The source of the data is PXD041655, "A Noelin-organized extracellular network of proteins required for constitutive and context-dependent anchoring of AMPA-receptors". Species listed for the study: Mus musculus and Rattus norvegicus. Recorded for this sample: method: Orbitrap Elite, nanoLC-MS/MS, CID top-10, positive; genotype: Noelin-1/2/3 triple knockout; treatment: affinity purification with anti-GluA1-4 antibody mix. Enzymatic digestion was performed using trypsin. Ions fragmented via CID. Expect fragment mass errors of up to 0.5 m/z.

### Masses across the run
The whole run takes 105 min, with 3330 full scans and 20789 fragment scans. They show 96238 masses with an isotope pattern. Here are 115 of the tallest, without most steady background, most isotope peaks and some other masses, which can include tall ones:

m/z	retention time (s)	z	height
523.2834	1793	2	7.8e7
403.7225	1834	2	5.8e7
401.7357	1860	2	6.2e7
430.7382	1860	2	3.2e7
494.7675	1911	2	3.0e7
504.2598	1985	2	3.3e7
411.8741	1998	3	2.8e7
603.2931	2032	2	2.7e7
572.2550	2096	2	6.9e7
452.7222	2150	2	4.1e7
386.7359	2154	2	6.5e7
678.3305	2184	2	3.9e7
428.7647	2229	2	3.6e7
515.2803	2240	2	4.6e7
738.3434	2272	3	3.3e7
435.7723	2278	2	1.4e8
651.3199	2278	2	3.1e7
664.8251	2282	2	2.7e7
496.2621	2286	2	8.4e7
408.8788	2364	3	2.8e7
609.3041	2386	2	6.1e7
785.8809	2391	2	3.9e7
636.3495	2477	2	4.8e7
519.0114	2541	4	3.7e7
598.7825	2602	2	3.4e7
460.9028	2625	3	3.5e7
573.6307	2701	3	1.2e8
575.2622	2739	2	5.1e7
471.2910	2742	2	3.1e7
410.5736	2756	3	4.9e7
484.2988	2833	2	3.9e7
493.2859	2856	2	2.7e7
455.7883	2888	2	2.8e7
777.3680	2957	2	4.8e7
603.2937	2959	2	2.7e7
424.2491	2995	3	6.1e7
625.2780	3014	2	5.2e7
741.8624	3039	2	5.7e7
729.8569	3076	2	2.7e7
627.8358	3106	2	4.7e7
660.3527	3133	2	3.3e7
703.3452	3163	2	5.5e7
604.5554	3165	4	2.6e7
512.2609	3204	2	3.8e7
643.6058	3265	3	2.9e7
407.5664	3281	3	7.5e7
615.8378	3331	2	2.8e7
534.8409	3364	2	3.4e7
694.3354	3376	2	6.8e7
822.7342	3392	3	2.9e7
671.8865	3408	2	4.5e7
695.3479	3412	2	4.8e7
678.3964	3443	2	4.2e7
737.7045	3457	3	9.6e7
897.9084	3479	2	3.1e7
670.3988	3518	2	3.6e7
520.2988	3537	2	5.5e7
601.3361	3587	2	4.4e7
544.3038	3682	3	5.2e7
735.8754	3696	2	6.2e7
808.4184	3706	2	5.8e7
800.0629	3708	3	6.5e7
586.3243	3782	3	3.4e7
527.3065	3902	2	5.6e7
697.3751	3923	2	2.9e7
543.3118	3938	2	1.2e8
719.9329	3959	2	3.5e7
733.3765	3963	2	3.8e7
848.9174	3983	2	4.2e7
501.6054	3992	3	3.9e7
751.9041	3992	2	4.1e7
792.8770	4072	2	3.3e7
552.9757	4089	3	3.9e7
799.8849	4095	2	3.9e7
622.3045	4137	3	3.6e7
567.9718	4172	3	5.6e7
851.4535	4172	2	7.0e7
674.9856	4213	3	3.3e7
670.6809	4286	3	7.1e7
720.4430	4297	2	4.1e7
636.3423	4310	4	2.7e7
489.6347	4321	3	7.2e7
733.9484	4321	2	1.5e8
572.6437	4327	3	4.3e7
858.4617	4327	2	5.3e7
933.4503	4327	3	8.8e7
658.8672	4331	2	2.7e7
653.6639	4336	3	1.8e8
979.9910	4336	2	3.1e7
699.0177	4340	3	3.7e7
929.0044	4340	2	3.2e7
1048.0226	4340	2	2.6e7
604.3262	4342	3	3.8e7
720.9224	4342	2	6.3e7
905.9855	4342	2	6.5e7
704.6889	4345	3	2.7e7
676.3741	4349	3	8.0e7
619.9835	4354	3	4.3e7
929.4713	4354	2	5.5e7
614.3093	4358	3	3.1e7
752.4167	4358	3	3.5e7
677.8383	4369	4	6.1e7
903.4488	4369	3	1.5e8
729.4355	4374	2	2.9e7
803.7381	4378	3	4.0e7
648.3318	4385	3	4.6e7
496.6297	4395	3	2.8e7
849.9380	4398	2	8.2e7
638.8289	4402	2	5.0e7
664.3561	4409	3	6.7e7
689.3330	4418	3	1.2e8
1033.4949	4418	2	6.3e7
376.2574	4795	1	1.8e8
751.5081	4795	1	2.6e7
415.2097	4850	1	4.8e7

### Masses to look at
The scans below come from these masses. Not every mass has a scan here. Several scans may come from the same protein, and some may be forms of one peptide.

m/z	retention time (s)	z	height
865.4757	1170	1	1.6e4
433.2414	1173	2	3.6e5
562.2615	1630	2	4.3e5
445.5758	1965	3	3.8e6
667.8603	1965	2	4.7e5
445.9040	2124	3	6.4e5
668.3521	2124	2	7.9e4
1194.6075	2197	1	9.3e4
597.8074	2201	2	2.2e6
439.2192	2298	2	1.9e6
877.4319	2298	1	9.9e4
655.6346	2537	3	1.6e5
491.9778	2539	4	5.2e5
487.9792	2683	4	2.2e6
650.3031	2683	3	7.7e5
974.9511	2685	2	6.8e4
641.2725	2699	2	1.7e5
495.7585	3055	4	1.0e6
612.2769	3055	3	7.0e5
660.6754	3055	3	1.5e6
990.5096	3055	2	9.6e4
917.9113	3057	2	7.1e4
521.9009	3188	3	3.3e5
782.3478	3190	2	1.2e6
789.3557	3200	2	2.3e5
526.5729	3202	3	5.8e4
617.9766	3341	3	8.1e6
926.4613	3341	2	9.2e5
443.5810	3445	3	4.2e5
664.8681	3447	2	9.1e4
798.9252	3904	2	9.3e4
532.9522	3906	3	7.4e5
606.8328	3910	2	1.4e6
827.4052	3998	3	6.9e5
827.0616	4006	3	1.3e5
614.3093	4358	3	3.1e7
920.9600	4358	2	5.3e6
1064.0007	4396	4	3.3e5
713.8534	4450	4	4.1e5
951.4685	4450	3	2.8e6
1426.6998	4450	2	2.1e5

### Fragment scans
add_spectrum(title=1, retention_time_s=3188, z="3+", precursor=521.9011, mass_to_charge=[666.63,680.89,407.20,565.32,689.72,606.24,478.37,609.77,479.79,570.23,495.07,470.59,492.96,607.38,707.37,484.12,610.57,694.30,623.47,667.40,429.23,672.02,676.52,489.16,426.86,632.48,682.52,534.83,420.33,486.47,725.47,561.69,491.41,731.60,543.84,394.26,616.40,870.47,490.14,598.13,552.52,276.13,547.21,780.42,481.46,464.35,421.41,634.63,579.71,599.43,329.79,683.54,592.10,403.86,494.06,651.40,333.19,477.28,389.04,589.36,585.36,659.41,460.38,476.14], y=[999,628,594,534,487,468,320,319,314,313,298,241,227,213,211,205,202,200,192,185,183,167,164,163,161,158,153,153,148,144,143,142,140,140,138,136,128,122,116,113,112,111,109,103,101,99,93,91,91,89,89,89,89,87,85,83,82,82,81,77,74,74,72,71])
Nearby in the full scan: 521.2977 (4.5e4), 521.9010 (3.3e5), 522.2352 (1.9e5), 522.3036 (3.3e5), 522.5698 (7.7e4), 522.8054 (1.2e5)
Sequence: GQFC[+57.0215]LTYESAMTR
ID confidence: high, 99%
Runners-up: none
Source protein: Palmitoyl thioesterase CPT1C (Cpt1c, Q8BGD5)
Annotation: y3+ = 407.20, y5+ = 565.32, y11++ = 689.72, b5+ = 606.24, y4+ = 478.37, y8++ = 479.79, b10-H2O++ = 570.23, b5+ 13C = 607.38, b6+ = 707.37, y6+ = 694.30, y7++ = 429.23, b9++ = 543.84, y10++ = 616.40, b7+ = 870.47, y2+ = 276.13, b3+ = 333.19, b5-NH3+ = 589.36, y4-H2O+ = 460.38, b4-NH3+ = 476.14

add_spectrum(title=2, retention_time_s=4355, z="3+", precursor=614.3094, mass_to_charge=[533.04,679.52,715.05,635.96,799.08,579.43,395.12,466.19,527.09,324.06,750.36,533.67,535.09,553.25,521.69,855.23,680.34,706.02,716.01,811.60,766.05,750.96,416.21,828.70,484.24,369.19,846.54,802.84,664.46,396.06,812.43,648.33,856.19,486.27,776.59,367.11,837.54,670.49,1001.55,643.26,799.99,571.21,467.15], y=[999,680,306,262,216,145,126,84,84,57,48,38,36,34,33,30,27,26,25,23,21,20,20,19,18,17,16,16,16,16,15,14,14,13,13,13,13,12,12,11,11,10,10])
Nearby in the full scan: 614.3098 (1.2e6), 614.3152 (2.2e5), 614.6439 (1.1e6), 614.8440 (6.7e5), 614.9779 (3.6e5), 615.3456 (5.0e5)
Sequence: EDPAASLDAYAHALLAGR
ID confidence: high, 99%
Runners-up: none
Source protein: Palmitoyl thioesterase CPT1C (Cpt1c, Q8BGD5)
Annotation: y16+++ = 533.04, y13++ = 679.52, y14++ = 715.05, y12++ = 635.96, y16++ = 799.08, y11++ = 579.43, b4-H2O+ = 395.12, b5-H2O+ = 466.19, y16-H2O+++ = 527.09, b3-H2O+ = 324.06, y15++ = 750.36, y10++ = 521.69, y14-H2O++ = 706.02, y4+ = 416.21, b4-H2O+ 13C = 396.06, b5-H2O+ 13C = 467.15

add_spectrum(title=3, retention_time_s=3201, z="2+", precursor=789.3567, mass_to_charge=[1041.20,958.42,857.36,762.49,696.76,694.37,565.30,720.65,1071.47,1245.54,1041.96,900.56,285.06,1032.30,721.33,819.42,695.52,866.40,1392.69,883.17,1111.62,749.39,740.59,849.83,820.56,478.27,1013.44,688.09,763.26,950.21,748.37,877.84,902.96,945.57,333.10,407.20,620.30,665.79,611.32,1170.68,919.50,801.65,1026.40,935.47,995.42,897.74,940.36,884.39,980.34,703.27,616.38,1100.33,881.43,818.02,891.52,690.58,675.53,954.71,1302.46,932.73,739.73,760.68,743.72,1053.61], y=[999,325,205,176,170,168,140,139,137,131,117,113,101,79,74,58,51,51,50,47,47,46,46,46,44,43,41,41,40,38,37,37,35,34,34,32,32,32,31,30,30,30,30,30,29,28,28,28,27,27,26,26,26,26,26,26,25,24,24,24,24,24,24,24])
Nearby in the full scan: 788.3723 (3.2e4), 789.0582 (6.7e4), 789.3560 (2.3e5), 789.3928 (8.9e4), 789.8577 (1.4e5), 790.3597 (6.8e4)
Relative to scan 1, the neutral mass is about 14.02 Da heavier. Recurring here: that scan's b3+, y3+, y4+, y5+ and y6+. Moved by the same mass, divided by the ion's charge: that scan's b5+ to 620.30, b6+ to 721.33, b7+ to 884.39, y11++ to 696.76.
Sequence: GQFC[+71.0371]LTYESAMTR
ID confidence: fairly high, 90%
Runners-up: none
Source protein: Palmitoyl thioesterase CPT1C (Cpt1c, Q8BGD5)
Annotation: y8+ = 958.42, y7+ = 857.36, y11++ = 696.76, y6+ = 694.37, y5+ = 565.30, y9+ = 1071.47, y10+ = 1245.54, b6+ = 721.33, y6+ 13C = 695.52, b7-H2O+ = 866.40, y11+ = 1392.69, y4+ = 478.27, b8+ = 1013.44, b3+ = 333.10, y3+ = 407.20, b5+ = 620.30, b8-H2O+ = 995.42, y8-H2O+ = 940.36, b7+ = 884.39, b6-H2O+ = 703.27, b9+ = 1100.33, b11+ = 1302.46

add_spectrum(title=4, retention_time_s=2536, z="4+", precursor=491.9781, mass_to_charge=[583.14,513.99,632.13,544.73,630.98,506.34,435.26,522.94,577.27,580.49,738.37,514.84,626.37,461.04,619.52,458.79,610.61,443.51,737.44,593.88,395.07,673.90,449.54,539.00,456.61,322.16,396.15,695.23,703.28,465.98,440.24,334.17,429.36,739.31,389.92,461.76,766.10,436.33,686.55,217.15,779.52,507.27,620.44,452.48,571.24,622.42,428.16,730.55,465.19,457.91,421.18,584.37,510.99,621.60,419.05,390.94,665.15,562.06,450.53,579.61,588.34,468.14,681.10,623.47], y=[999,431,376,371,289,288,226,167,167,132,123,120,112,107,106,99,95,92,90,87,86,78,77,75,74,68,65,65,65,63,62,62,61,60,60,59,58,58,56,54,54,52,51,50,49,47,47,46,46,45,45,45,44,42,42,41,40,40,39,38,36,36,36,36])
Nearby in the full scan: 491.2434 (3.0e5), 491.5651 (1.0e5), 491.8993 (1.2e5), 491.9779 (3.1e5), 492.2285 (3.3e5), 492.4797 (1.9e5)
Sequence: AM[+15.9949]DNKETDQHC[+57.0215]LALFR
ID confidence: high, 99%
Runners-up: none
Source protein: Palmitoyl thioesterase CPT1C (Cpt1c, Q8BGD5)
Annotation: y14+++ = 583.14, y15+++ = 632.13, y13+++ = 544.73, y10++ = 630.98, y4+ = 506.34, y3+ = 435.26, y8++ = 522.94, y9++ = 580.49, b8++ = 461.04, y5+ = 619.52, y7++ = 458.79, b10++ = 593.88, y2+ = 322.16, b3+ = 334.17, y3+ 13C = 436.33, y6+ = 779.52, y4+ 13C = 507.27, y5+ 13C = 620.44

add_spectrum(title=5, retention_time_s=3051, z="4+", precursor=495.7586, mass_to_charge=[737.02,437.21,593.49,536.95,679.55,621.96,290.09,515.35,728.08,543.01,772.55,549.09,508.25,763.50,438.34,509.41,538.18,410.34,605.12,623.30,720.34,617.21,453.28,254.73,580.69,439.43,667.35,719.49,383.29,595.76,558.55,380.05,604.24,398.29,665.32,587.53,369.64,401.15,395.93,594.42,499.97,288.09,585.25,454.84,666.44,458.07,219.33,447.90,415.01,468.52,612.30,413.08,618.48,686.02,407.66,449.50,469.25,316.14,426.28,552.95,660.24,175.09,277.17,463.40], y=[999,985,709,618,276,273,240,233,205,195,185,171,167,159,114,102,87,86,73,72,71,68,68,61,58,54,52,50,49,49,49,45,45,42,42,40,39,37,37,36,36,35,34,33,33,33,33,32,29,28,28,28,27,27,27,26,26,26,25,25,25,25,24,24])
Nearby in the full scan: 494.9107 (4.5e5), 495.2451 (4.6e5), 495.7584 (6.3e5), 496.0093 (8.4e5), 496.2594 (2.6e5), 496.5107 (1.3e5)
Sequence: KYLESVRPVLGDDAFDR
ID confidence: high, 99%
Runners-up: none
Source protein: Palmitoyl thioesterase CPT1C (Cpt1c, Q8BGD5)
Annotation: b13++ = 737.02, y3+ = 437.21, b10++ = 593.49, b9++ = 536.95, b12++ = 679.55, b11++ or y11-H2O++ = 621.96, y2+ = 290.09, b14+++ = 515.35, b13-H2O++ = 728.08, b14++ = 772.55, y4+ = 508.25, b14-H2O++ = 763.50, y3+ 13C = 438.34, y5+ = 623.30, y8++ = 454.84, y1+ = 175.09

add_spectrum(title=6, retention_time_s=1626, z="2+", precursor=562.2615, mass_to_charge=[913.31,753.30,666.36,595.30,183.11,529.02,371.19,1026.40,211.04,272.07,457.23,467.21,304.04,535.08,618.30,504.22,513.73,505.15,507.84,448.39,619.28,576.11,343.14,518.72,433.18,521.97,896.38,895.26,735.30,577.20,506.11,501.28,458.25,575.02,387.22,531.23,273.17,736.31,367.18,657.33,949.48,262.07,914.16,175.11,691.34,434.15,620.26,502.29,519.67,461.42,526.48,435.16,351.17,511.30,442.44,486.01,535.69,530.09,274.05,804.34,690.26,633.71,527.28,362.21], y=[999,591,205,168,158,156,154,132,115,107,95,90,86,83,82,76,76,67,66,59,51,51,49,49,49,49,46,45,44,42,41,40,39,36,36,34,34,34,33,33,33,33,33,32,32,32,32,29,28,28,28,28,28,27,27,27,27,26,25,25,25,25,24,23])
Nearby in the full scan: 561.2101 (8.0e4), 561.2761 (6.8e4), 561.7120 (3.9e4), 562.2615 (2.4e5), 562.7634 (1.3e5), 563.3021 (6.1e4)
Sequence: PLC[+57.0215]SAQYER
ID confidence: high, 99%
Runners-up: none
Source protein: Palmitoyl thioesterase CPT1C (Cpt1c, Q8BGD5)
Annotation: y7+ = 913.31, y6+ = 753.30, y5+ = 666.36, y4+ = 595.30, a2+ = 183.11, b5+ = 529.02, b3+ = 371.19, y8+ = 1026.40, b2+ = 211.04, y7++ = 457.23, y3+ = 467.21, y2+ = 304.04, a3+ = 343.14, y7-NH3+ = 896.38, y7-H2O+ = 895.26, y6-H2O+ = 735.30, b6+ = 657.33, b8+ = 949.48, y7+ 13C = 914.16, y1+ = 175.11, b5-H2O+ = 511.30, b5+ 13C = 530.09

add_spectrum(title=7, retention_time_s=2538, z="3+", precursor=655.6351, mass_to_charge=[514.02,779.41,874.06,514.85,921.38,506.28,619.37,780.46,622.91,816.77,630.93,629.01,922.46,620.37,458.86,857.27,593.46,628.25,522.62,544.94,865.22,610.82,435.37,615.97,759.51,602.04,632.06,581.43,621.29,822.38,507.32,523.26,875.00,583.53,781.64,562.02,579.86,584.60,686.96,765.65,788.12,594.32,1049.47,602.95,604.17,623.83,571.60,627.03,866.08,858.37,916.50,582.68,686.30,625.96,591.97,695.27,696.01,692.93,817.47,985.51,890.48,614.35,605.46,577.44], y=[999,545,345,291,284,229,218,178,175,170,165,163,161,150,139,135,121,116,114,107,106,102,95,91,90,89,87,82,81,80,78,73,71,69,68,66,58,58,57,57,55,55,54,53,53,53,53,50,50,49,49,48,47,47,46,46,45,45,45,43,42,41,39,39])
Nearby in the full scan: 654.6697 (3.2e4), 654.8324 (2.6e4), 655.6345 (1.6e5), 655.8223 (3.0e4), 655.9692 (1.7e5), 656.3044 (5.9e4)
The same neutral mass as scan 4, at another charge and at about the same time. Recurring here: scan 4's y3+, y4+, y5+, y6+, y7++, y8++, y10++ and y13+++.
Sequence: AM[+15.9949]DNKETDQHC[+57.0215]LALFR
ID confidence: high, 99%
Runners-up: none
Source protein: Palmitoyl thioesterase CPT1C (Cpt1c, Q8BGD5)
Annotation: y6+ = 779.41, y14++ = 874.06, b8+ = 921.38, y4+ = 506.28, y5+ = 619.37, y6+ 13C = 780.46, y13++ = 816.77, y10++ = 630.93, b8+ 13C = 922.46, y7++ = 458.86, y8++ = 522.62, y13+++ = 544.94, y3+ = 435.37, y12++ = 759.51, b14++ = 822.38, y4+ 13C = 507.32, b9+ = 1049.47, y7+ = 916.50

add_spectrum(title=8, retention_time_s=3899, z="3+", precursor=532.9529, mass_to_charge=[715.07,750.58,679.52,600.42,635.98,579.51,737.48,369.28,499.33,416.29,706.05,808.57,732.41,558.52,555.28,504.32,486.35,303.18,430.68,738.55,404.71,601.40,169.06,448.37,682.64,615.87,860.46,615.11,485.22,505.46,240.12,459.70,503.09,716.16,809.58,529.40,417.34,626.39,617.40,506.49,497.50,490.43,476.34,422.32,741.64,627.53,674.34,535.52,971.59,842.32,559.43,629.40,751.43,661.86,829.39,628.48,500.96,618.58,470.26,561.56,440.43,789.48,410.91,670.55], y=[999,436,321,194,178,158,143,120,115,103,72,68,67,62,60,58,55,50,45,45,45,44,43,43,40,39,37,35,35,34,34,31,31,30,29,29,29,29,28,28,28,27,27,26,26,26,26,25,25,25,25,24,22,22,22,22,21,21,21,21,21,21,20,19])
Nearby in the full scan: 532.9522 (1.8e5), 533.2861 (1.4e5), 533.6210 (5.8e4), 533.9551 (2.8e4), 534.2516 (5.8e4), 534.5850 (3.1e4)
Compared with scan 2, this peptide measures about 244.07 Da lighter. The peaks in common include that scan's y4+, y11++, y12++, y13++, y14++ and y15++.
Sequence: PAASLDAYAHALLAGR
ID confidence: high, 99%
Runners-up: none
Source protein: Palmitoyl thioesterase CPT1C (Cpt1c, Q8BGD5)
Annotation: y14++ = 715.07, y15++ = 750.58, y13++ = 679.52, y6+ = 600.42, y12++ = 635.98, y11++ = 579.51, y7+ = 737.48, y7++ = 369.28, b10++ = 499.33, y4+ = 416.29, y8+ = 808.57, b6+ = 555.28, y9++ = 486.35, y3+ = 303.18, y7+ 13C = 738.55, y6+ 13C = 601.40, b2+ = 169.06, b9+ = 860.46, b3+ = 240.12, y8+ 13C = 809.58, y5+ = 529.40, y4+ 13C = 417.34, b7+ = 626.39, y9+ = 971.59, b8+ = 789.48

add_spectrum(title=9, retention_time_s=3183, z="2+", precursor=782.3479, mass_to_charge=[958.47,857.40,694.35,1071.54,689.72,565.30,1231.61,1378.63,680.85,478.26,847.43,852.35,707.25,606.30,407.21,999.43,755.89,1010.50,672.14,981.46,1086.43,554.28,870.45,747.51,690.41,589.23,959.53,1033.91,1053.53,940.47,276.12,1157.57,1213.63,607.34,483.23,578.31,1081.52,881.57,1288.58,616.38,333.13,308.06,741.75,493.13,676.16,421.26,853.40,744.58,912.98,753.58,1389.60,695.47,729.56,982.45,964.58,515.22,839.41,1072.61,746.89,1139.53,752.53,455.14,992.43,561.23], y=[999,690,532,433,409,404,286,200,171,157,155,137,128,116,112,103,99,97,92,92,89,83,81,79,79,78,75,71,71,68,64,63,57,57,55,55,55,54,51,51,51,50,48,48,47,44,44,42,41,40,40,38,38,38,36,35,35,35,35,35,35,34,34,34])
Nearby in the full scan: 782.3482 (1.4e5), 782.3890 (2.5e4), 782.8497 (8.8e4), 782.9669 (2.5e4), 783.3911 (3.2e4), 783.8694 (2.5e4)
Same neutral mass as scan 1, at another charge and at about the same time. Recurring here: scan 1's b7+, y2+, y3+, y4+, y5+, y6+, y10++ and y11++.
Sequence: GQFC[+57.0215]LTYESAMTR
ID confidence: high, 99%
Runners-up: none
Source protein: Palmitoyl thioesterase CPT1C (Cpt1c, Q8BGD5)
Annotation: y8+ = 958.47, y7+ = 857.40, y6+ = 694.35, y9+ = 1071.54, y11++ = 689.72, y5+ = 565.30, y10+ = 1231.61, y11+ = 1378.63, y11-H2O++ = 680.85, y4+ = 478.26, b7-H2O+ = 852.35, b6+ = 707.25, b5+ = 606.30, y3+ = 407.21, b8+ = 999.43, b8-H2O+ = 981.46, b9+ = 1086.43, b7+ = 870.45, b6-NH3+ = 690.41, b5-NH3+ = 589.23, y8+ 13C = 959.53, y9-H2O+ = 1053.53, y8-H2O+ = 940.47, y2+ = 276.12, b10+ = 1157.57, y10-H2O+ = 1213.63, b5+ 13C = 607.34, a5+ = 578.31, b11+ = 1288.58, y10++ = 616.38, b3+ = 333.13, b4+ = 493.13, b12+ = 1389.60, y6+ 13C = 695.47, y7-H2O+ = 839.41, y9+ 13C = 1072.61, b10-H2O+ = 1139.53

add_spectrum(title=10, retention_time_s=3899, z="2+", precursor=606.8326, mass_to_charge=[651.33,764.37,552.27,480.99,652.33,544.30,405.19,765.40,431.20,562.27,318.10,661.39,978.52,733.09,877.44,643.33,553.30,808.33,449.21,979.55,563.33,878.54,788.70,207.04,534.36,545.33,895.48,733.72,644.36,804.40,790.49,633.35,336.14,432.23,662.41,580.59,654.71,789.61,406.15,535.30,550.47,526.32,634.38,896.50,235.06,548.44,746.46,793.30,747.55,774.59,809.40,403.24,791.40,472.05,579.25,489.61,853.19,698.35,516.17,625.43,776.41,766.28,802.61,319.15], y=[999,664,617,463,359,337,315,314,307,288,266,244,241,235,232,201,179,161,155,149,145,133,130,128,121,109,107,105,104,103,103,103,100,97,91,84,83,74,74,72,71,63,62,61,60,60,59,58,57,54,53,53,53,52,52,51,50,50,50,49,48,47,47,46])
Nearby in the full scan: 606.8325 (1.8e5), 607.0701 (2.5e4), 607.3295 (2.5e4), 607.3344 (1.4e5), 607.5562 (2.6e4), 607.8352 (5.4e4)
Sequence: SFTLIVFSNGK
ID confidence: high, 99%
Runners-up: none
Source protein: Palmitoyl thioesterase CPT1C (Cpt1c, Q8BGD5)
Annotation: y6+ = 651.33, y7+ = 764.37, y5+ = 552.27, y6+ 13C = 652.33, b5-H2O+ = 544.30, y4+ = 405.19, y7+ 13C = 765.40, b4-H2O+ = 431.20, b5+ = 562.27, y3+ or b3-H2O+ = 318.10, b6+ = 661.39, y9+ = 978.52, y8+ = 877.44, b6-H2O+ = 643.33, y5+ 13C = 553.30, b7+ = 808.33, b4+ = 449.21, y9+ 13C = 979.55, y8+ 13C = 878.54, a2+ = 207.04, b5-H2O+ 13C = 545.33, b8+ = 895.48, b6-H2O+ 13C = 644.36, b7-H2O+ = 790.49, y6-H2O+ or a6+ = 633.35, b3+ = 336.14, b4-H2O+ 13C = 432.23, b6+ 13C = 662.41, y4+ 13C = 406.15, b8+ 13C = 896.50, b2+ = 235.06, y7-H2O+ = 746.46, b7+ 13C = 809.40, b7-H2O+ 13C = 791.40

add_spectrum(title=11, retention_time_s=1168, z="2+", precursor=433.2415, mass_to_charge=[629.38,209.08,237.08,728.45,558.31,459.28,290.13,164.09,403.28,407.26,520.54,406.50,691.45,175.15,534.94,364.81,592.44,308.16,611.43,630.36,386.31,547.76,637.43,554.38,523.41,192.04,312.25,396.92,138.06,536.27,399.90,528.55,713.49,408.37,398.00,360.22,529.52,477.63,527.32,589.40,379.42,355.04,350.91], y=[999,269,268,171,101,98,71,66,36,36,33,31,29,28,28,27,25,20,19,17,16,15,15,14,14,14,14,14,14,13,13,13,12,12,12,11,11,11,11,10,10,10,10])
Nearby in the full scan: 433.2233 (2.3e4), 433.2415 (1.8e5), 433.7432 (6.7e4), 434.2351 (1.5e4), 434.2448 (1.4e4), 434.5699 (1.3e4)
Sequence: HVAVFHR
ID confidence: high, 99%
Runners-up: none
Source protein: Palmitoyl thioesterase CPT1C (Cpt1c, Q8BGD5)
Annotation: y5+ = 629.38, a2+ = 209.08, b2+ = 237.08, y6+ = 728.45, y4+ = 558.31, y3+ = 459.28, b3-H2O+ = 290.13, b4+ = 407.26, b6+ = 691.45, y1+ = 175.15, y6++ = 364.81, y5+ 13C = 630.36, b4+ 13C = 408.37

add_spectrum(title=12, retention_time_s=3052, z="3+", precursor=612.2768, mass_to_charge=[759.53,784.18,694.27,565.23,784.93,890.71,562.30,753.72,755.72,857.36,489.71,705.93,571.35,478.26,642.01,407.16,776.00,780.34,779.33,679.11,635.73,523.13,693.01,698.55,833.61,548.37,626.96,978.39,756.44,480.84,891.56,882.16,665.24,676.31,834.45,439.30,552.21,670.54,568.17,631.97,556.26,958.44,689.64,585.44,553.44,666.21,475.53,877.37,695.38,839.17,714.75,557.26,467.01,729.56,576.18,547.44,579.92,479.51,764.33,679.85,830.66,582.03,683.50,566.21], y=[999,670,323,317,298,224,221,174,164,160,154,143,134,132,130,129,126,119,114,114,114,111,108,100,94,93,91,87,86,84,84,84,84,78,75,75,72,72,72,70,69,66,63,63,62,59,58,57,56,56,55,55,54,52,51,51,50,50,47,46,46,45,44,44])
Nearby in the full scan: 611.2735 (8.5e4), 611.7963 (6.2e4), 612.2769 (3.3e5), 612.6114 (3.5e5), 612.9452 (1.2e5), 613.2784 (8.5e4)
Compared with scan 1, the neutral mass is about 271.13 Da heavier. Shared peaks include scan 1's y3+, y4+, y5+ and y6+. Shifted by that mass: that scan's b5+ to 877.37 (b7+ here), b6+ to 978.39 (b8+ here).
Sequence: DRGQFC[+57.0215]LTYESAMTR
ID confidence: high, 99%
Runners-up: none
Source protein: Palmitoyl thioesterase CPT1C (Cpt1c, Q8BGD5)
Annotation: y6+ = 694.27, y5+ = 565.23, b9-H2O++ = 562.30, y12++ = 753.72, y7+ = 857.36, b8++ = 489.71, b12-H2O++ = 705.93, b9++ = 571.35, y4+ = 478.26, y3+ = 407.16, b13++ = 780.34, b10++ = 635.73, b10-H2O++ = 626.96, b8+ = 978.39, b8-H2O++ = 480.84, y6-H2O+ = 676.31, y8+ = 958.44, b7+ = 877.37, y6+ 13C = 695.38, b12++ = 714.75, b6+ = 764.33, y5+ 13C = 566.21

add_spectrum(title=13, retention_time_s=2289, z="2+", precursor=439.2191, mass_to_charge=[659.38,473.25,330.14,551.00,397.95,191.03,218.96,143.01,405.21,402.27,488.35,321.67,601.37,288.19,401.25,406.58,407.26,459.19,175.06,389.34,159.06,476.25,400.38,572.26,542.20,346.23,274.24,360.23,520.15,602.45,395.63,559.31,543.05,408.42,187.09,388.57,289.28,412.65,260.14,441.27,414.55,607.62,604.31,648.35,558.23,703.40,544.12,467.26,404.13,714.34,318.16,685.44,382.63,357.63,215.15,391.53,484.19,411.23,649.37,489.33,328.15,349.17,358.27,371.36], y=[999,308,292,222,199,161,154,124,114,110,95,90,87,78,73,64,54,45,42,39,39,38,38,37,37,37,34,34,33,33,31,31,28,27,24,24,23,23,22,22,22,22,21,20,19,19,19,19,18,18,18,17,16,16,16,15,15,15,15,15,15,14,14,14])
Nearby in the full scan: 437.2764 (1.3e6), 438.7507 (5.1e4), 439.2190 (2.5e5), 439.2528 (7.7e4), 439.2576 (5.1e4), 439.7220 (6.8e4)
Sequence: SMWAQVR
ID confidence: high, 99%
Runners-up: none
Source protein: Palmitoyl thioesterase CPT1C (Cpt1c, Q8BGD5)
Annotation: y5+ = 659.38, y4+ = 473.25, y5++ = 330.14, a2+ = 191.03, b2+ = 218.96, b3+ = 405.21, y3+ = 402.27, y1+ = 175.06, imm. W = 159.06, b4+ = 476.25, y2+ = 274.24, b5+ = 604.31

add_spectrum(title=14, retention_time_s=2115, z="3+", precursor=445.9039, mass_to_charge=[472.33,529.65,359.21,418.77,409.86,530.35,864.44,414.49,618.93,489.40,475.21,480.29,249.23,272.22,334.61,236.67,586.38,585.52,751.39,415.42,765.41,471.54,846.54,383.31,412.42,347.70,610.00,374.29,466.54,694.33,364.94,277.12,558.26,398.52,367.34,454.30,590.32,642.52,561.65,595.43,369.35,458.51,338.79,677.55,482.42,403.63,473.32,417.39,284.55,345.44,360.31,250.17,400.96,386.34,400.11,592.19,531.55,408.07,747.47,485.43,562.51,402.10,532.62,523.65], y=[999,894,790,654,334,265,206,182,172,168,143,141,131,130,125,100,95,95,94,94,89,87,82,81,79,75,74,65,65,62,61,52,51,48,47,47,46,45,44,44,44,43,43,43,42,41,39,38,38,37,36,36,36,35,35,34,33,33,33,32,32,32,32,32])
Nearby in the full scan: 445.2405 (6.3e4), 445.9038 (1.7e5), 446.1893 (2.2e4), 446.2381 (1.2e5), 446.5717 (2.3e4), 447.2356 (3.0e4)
Sequence: VGTHSPN[+0.9840]GLLSPR
ID confidence: fairly high, 95%
Runners-up: none
Source protein: Palmitoyl thioesterase CPT1C (Cpt1c, Q8BGD5)
Annotation: y4+ = 472.33, y3+ = 359.21, y8-H2O++ = 418.77, b9+ = 864.44, y12++ = 618.93, b10++ = 489.40, b10-H2O++ = 480.29, y2+ = 272.22, y4++ = 236.67, y5+ = 585.52, b8+ = 751.39, y9++ = 471.54, b7++ = 347.70, b7+ = 694.33, y11++ = 590.32, y6+ = 642.52, b5+ = 482.42, y4+ 13C = 473.32, y3+ 13C = 360.31

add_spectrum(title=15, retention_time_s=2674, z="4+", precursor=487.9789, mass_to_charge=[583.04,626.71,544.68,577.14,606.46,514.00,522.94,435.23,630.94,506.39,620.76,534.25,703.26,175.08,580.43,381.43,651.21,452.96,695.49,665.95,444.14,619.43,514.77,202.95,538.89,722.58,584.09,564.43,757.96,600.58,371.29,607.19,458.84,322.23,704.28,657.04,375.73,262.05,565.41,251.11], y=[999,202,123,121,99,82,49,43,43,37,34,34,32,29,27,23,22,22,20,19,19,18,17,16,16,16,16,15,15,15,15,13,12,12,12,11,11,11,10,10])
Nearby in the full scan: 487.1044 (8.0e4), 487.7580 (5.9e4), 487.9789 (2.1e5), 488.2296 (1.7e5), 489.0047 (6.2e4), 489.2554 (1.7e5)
Compared with scan 4, this peptide measures about 16.00 Da lighter. The peaks in common include scan 4's y3+, y4+, y8++, y9++, y10++, y13+++ and y14+++. Shifted by that mass, divided by the ion's charge: scan 4's y15+++ to 626.71.
Sequence: AMDNKETDQHC[+57.0215]LALFR
ID confidence: high, 99%
Runners-up: none
Source protein: Palmitoyl thioesterase CPT1C (Cpt1c, Q8BGD5)
Annotation: y14+++ = 583.04, y15+++ = 626.71, y13+++ = 544.68, y8-H2O++ or y8-NH3++ = 514.00, y8++ = 522.94, y3+ = 435.23, y10++ = 630.94, y4+ = 506.39, y9++ = 580.43, y11++ = 695.49

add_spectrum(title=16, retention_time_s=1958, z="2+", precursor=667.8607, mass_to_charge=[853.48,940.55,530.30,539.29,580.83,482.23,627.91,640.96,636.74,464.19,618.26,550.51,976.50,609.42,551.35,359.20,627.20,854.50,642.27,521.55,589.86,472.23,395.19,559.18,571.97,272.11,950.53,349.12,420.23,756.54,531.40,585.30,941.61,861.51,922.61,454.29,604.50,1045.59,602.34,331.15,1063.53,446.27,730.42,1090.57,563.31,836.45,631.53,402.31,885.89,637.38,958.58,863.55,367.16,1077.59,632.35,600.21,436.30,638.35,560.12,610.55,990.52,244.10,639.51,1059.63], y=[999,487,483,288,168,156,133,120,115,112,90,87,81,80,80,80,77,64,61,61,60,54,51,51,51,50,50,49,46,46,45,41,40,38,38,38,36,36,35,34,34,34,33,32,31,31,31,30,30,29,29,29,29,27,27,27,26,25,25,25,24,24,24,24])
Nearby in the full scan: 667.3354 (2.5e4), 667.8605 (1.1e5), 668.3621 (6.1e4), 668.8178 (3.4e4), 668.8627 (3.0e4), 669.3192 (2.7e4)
Relative to scan 14, the neutral mass is about 0.98 Da lighter. Shared peaks include that scan's b5+, y2+, y3+, y4+ and y5+.
Sequence: VGTHSPNGLLSPR
ID confidence: high, 99%
Runners-up: none
Source protein: Palmitoyl thioesterase CPT1C (Cpt1c, Q8BGD5)
Annotation: y8+ = 853.48, y9+ = 940.55, y10-H2O++ = 530.30, y10++ = 539.29, b12++ or y11-H2O++ = 580.83, b5+ = 482.23, b5-H2O+ = 464.19, y12++ = 618.26, b10+ = 976.50, y12-H2O++ = 609.42, y3+ = 359.20, y8+ 13C = 854.50, y4+ = 472.23, b4+ = 395.19, y2+ = 272.11, y5+ = 585.30, y9+ 13C = 941.61, b11-H2O+ = 1045.59, b11+ = 1063.53, y8-NH3+ = 836.45, b10-H2O+ = 958.58, b9+ = 863.55, a4+ = 367.16, y10+ = 1077.59, y10-H2O+ = 1059.63

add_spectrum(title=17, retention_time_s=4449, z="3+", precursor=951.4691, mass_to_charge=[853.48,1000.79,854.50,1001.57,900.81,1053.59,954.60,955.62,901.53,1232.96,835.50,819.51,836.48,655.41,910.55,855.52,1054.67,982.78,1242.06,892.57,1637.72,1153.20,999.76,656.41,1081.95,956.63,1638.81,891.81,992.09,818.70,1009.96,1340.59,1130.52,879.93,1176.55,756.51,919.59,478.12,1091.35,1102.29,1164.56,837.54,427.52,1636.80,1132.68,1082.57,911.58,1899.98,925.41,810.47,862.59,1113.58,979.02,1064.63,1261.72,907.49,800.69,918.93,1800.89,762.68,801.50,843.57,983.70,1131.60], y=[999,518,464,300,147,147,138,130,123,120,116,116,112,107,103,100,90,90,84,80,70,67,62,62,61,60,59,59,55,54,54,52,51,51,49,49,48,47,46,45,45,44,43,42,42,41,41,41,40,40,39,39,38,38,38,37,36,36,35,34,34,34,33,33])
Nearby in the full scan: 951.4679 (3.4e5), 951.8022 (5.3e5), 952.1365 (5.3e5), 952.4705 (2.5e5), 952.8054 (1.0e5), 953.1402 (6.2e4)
Sequence: GSLINSTYYMMDFLYVTPTPLQAAR
ID confidence: fairly high, 90%
Runners-up: none
Source protein: Palmitoyl thioesterase CPT1C (Cpt1c, Q8BGD5)
Annotation: y8+ = 853.48, b17++ = 1000.79, y8+ 13C = 854.50, b15++ = 900.81, y10+ = 1053.59, y9+ = 954.60, y21-H2O++ or y21-NH3++ = 1232.96, y8-H2O+ = 835.50, y6+ = 655.41, y10+ 13C = 1054.67, y21++ = 1242.06, b10+ = 1130.52, y7+ = 756.51, b14+ = 1636.80, b10-NH3+ = 1113.58, b11+ = 1261.72, b10+ 13C = 1131.60

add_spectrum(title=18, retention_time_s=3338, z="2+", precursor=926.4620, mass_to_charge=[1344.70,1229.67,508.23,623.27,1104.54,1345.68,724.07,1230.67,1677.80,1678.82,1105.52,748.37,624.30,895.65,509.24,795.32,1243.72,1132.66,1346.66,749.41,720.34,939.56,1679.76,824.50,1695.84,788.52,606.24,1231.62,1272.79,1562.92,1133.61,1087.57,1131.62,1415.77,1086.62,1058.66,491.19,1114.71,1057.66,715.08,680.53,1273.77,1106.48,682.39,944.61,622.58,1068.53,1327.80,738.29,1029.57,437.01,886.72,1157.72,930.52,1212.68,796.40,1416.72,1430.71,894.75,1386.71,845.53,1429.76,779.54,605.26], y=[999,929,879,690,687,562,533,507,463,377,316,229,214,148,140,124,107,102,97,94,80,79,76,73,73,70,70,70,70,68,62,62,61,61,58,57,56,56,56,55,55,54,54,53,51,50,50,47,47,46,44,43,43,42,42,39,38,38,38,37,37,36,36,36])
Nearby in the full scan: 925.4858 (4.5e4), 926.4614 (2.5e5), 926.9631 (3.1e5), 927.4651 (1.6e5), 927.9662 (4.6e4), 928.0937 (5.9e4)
Sequence: YLESVRPVLGDDAFDR
ID confidence: high, 99%
Runners-up: none
Source protein: Palmitoyl thioesterase CPT1C (Cpt1c, Q8BGD5)
Annotation: b12+ = 1344.70, b11+ = 1229.67, y4+ = 508.23, y5+ = 623.27, y10+ = 1104.54, b12+ 13C = 1345.68, y13++ = 724.07, b11+ 13C = 1230.67, b15+ = 1677.80, b15+ 13C = 1678.82, y10+ 13C = 1105.52, b6+ = 748.37, y5+ 13C = 624.30, y4+ 13C = 509.24, y7+ = 795.32, y11-NH3+ = 1243.72, b6+ 13C = 749.41, y14++ = 788.52, y5-NH3+ = 606.24, b14+ = 1562.92, y10-NH3+ = 1087.57, b13+ = 1415.77, y4-NH3+ = 491.19, b10+ = 1114.71, b9+ = 1057.66, y12++ = 680.53, b8+ = 944.61, y6+ = 738.29, a9+ = 1029.57, b11-NH3+ = 1212.68, y7+ 13C = 796.40, b13+ 13C = 1416.72, y13-NH3+ 13C = 1430.71, b7+ = 845.53, y13-NH3+ = 1429.76, y5-H2O+ = 605.26

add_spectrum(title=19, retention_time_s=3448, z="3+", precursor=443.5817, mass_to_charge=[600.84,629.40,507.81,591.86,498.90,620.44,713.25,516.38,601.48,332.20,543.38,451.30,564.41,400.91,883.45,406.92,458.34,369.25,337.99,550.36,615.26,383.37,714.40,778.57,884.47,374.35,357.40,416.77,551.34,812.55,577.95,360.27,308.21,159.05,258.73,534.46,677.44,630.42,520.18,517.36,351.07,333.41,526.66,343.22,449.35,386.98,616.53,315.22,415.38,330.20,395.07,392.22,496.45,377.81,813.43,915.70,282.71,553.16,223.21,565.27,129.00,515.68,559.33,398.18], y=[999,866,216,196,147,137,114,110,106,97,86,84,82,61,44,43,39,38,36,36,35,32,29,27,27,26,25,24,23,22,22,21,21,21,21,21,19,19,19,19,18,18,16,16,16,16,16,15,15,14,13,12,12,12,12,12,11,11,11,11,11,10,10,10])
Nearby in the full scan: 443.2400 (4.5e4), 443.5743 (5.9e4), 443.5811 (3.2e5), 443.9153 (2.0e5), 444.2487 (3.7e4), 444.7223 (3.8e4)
Sequence: AGN[+0.9840]AVHTLLLYR
ID confidence: high, 98%
Runners-up: none
Source protein: Palmitoyl thioesterase CPT1C (Cpt1c, Q8BGD5)
Annotation: y10++ = 600.84, y11++ = 629.40, y8++ = 507.81, y10-H2O++ = 591.86, y8-H2O++ = 498.90, y11-H2O++ = 620.44, y9++ = 543.38, y3+ = 451.30, y4+ = 564.41, y7++ = 458.34, b8++ = 383.37, y6+ = 778.57, b8-H2O++ = 374.35, b11++ = 577.95, y4+ 13C = 565.27

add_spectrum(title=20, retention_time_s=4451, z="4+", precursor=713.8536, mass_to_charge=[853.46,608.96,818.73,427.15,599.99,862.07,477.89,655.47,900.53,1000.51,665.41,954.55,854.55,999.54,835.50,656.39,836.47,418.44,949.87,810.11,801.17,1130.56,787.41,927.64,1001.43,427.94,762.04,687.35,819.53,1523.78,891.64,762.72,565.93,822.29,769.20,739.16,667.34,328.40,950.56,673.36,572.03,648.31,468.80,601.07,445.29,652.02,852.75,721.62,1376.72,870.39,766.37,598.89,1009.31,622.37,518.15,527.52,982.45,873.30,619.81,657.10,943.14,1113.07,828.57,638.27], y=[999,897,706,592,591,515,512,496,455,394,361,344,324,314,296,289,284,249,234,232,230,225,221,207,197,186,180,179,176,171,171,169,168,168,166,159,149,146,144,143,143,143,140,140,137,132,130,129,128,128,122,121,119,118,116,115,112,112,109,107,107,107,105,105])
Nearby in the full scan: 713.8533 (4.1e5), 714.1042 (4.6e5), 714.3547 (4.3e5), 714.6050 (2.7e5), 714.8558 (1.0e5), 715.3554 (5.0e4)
The same neutral mass as scan 17, in a different charge state and at about the same time. Recurring here: scan 17's b10+, b15++, b17++, y6+, y8+ and y9+.
Sequence: GSLINSTYYMMDFLYVTPTPLQAAR
ID confidence: high, 99%
Runners-up: none
Source protein: Palmitoyl thioesterase CPT1C (Cpt1c, Q8BGD5)
Annotation: y8+ = 853.46, y11++ = 608.96, b14++ = 818.73, y8++ or y4-H2O+ = 427.15, y15++ = 862.07, y9++ = 477.89, y6+ = 655.47, b15++ = 900.53, b17++ = 1000.51, y12++ = 665.41, y9+ = 954.55, y8+ 13C = 854.55, b9+ = 999.54, y8-H2O+ = 835.50, b16++ = 949.87, b14-H2O++ = 810.11, b10+ = 1130.56, y16++ = 927.64, b13+ = 1523.78, b15-H2O++ = 891.64, b13++ = 762.72, y13++ = 739.16, b7+ = 673.36, y4+ = 445.29, b12+ = 1376.72, y17++ = 1009.31, y10++ = 527.52, b9-NH3+ = 982.45

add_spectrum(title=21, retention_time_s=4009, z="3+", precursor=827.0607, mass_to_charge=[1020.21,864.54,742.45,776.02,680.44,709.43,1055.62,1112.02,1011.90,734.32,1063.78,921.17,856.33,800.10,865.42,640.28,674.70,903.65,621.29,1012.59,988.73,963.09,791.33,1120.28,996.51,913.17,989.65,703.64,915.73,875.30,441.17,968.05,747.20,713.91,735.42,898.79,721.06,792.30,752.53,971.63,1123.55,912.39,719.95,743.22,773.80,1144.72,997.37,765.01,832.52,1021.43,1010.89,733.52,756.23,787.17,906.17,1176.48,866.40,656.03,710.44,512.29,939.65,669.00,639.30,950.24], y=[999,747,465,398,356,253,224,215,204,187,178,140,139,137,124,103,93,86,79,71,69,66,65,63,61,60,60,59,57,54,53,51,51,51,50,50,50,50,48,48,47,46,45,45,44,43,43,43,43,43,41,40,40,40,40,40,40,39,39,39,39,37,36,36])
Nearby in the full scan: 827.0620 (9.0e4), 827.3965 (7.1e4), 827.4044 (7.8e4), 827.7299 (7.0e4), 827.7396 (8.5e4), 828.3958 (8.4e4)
Sequence: [-17.0265]-QEISPTLLMGM[+15.9949]RPLC[+57.0215]SAQYER
ID confidence: fairly high, 95%
Runners-up: none
Source protein: Palmitoyl thioesterase CPT1C (Cpt1c, Q8BGD5)
Annotation: y17++ = 1020.21, y14++ = 864.54, y12++ = 742.45, y17+++ = 680.44, y18+++ = 709.43, b7-H2O+ = 734.32, y18++ = 1063.78, y15++ = 921.17, y10++ = 640.28, b6-H2O+ = 621.29, y19++ = 1120.28, b9+ = 996.51, b4+ = 441.17, y11++ = 713.91, b7-H2O+ 13C = 735.42, y16++ = 971.63, y9+ = 1123.55, b9+ 13C = 997.37, b6+ = 639.30

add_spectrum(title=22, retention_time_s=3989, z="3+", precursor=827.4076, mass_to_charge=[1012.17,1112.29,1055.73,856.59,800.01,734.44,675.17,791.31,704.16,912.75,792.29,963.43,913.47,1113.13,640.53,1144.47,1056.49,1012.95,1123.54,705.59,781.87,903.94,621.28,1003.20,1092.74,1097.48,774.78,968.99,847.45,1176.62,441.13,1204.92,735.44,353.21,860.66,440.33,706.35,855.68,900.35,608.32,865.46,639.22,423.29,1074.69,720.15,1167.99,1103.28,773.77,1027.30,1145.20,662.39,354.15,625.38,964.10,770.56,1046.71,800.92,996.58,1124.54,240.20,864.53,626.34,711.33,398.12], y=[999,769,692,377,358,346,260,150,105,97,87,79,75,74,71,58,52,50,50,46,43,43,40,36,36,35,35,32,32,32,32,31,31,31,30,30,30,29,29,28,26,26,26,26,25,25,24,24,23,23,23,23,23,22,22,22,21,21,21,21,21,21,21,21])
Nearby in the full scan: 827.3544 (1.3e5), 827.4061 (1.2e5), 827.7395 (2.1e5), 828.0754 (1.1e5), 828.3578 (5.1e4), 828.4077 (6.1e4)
Sequence: QEISPTLLMGMRPLC[+57.0215]SAQYER
ID confidence: high, 99%
Runners-up: none
Source protein: Palmitoyl thioesterase CPT1C (Cpt1c, Q8BGD5)
Annotation: y17++ = 1012.17, y19++ = 1112.29, y18++ = 1055.73, y14++ = 856.59, y13++ = 800.01, y12++ = 734.44, y17+++ = 675.17, y13-NH3++ or y13-H2O++ = 791.31, y18+++ = 704.16, y15++ = 912.75, y16++ = 963.43, y7+ = 913.47, y10++ = 640.53, y9+ = 1123.54, y20++ = 1176.62, b3-H2O+ = 353.21, b8-NH3+ = 865.46, y9+ 13C = 1124.54

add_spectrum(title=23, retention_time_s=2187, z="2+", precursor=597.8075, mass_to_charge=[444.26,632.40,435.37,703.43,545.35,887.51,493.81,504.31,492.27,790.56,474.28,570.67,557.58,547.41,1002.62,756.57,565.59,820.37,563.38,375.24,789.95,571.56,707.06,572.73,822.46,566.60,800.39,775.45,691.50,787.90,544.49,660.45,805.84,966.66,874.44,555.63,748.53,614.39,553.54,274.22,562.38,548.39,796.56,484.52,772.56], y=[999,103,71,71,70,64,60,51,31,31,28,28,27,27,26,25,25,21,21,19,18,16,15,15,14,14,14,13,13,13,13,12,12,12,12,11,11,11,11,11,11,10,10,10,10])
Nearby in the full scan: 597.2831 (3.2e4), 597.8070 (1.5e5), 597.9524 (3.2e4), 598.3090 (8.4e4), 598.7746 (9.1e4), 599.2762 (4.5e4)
Sequence: [-17.0265]-QPVPSAQETVR
ID confidence: high, 99%
Runners-up: none
Source protein: Palmitoyl thioesterase CPT1C (Cpt1c, Q8BGD5)
Annotation: y8++ = 444.26, y5+ = 632.40, y8-H2O++ = 435.37, y6+ = 703.43, b6-H2O+ = 545.35, y8+ = 887.51, y9++ = 493.81, y4+ = 504.31, b5+ = 492.27, y7+ = 790.56, b5-H2O+ = 474.28, b10-H2O+ = 1002.62, b8+ = 820.37, b6+ = 563.38

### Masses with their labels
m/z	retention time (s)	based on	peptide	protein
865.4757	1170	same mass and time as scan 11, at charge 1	HVAVFHR	Cpt1c
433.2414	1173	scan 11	HVAVFHR	Cpt1c
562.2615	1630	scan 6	PLC[+57.0215]SAQYER	Cpt1c
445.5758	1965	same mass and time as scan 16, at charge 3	VGTHSPNGLLSPR	Cpt1c
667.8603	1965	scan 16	VGTHSPNGLLSPR	Cpt1c
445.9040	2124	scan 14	VGTHSPN[+0.9840]GLLSPR	Cpt1c
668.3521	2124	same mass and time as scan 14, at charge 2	VGTHSPN[+0.9840]GLLSPR	Cpt1c
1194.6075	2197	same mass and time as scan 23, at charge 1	[-17.0265]-QPVPSAQETVR	Cpt1c
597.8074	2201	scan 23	[-17.0265]-QPVPSAQETVR	Cpt1c
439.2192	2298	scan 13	SMWAQVR	Cpt1c
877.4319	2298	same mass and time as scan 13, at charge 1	SMWAQVR	Cpt1c
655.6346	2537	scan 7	AM[+15.9949]DNKETDQHC[+57.0215]LALFR	Cpt1c
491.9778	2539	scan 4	AM[+15.9949]DNKETDQHC[+57.0215]LALFR	Cpt1c
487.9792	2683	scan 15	AMDNKETDQHC[+57.0215]LALFR	Cpt1c
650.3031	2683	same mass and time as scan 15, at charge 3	AMDNKETDQHC[+57.0215]LALFR	Cpt1c
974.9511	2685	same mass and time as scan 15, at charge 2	AMDNKETDQHC[+57.0215]LALFR	Cpt1c
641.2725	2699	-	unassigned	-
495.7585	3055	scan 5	KYLESVRPVLGDDAFDR	Cpt1c
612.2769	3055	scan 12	DRGQFC[+57.0215]LTYESAMTR	Cpt1c
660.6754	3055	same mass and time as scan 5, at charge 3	KYLESVRPVLGDDAFDR	Cpt1c
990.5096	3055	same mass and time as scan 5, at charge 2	KYLESVRPVLGDDAFDR	Cpt1c
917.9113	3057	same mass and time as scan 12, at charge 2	DRGQFC[+57.0215]LTYESAMTR	Cpt1c
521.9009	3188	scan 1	GQFC[+57.0215]LTYESAMTR	Cpt1c
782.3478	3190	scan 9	GQFC[+57.0215]LTYESAMTR	Cpt1c
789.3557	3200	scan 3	GQFC[+71.0371]LTYESAMTR	Cpt1c
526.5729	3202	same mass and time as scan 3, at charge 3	GQFC[+71.0371]LTYESAMTR	Cpt1c
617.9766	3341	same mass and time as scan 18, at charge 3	YLESVRPVLGDDAFDR	Cpt1c
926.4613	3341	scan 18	YLESVRPVLGDDAFDR	Cpt1c
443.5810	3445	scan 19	AGN[+0.9840]AVHTLLLYR	Cpt1c
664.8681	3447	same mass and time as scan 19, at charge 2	AGN[+0.9840]AVHTLLLYR	Cpt1c
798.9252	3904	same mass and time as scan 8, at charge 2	PAASLDAYAHALLAGR	Cpt1c
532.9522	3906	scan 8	PAASLDAYAHALLAGR	Cpt1c
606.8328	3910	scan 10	SFTLIVFSNGK	Cpt1c
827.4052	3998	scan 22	QEISPTLLMGMRPLC[+57.0215]SAQYER	Cpt1c
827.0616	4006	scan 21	[-17.0265]-QEISPTLLMGM[+15.9949]RPLC[+57.0215]SAQYER	Cpt1c
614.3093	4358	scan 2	EDPAASLDAYAHALLAGR	Cpt1c
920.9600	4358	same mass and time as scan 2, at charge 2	EDPAASLDAYAHALLAGR	Cpt1c
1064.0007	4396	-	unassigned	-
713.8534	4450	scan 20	GSLINSTYYMMDFLYVTPTPLQAAR	Cpt1c
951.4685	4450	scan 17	GSLINSTYYMMDFLYVTPTPLQAAR	Cpt1c
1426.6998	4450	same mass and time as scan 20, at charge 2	GSLINSTYYMMDFLYVTPTPLQAAR	Cpt1c

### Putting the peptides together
- Scans 1, 2, 3, 4, 5, 6, 7, 8, 9, 10, 11, 12, 13, 14, 15, 16, 17, 18, 19, 20, 21, 22 and 23: 16 peptides of Palmitoyl thioesterase CPT1C (Cpt1c, Q8BGD5). These scans cover residues 174-201, 246-282, 288-308, 331-337, 343-355, 387-393, 426-443, 452-462, 577-591 and 614-629 of its 798 residues.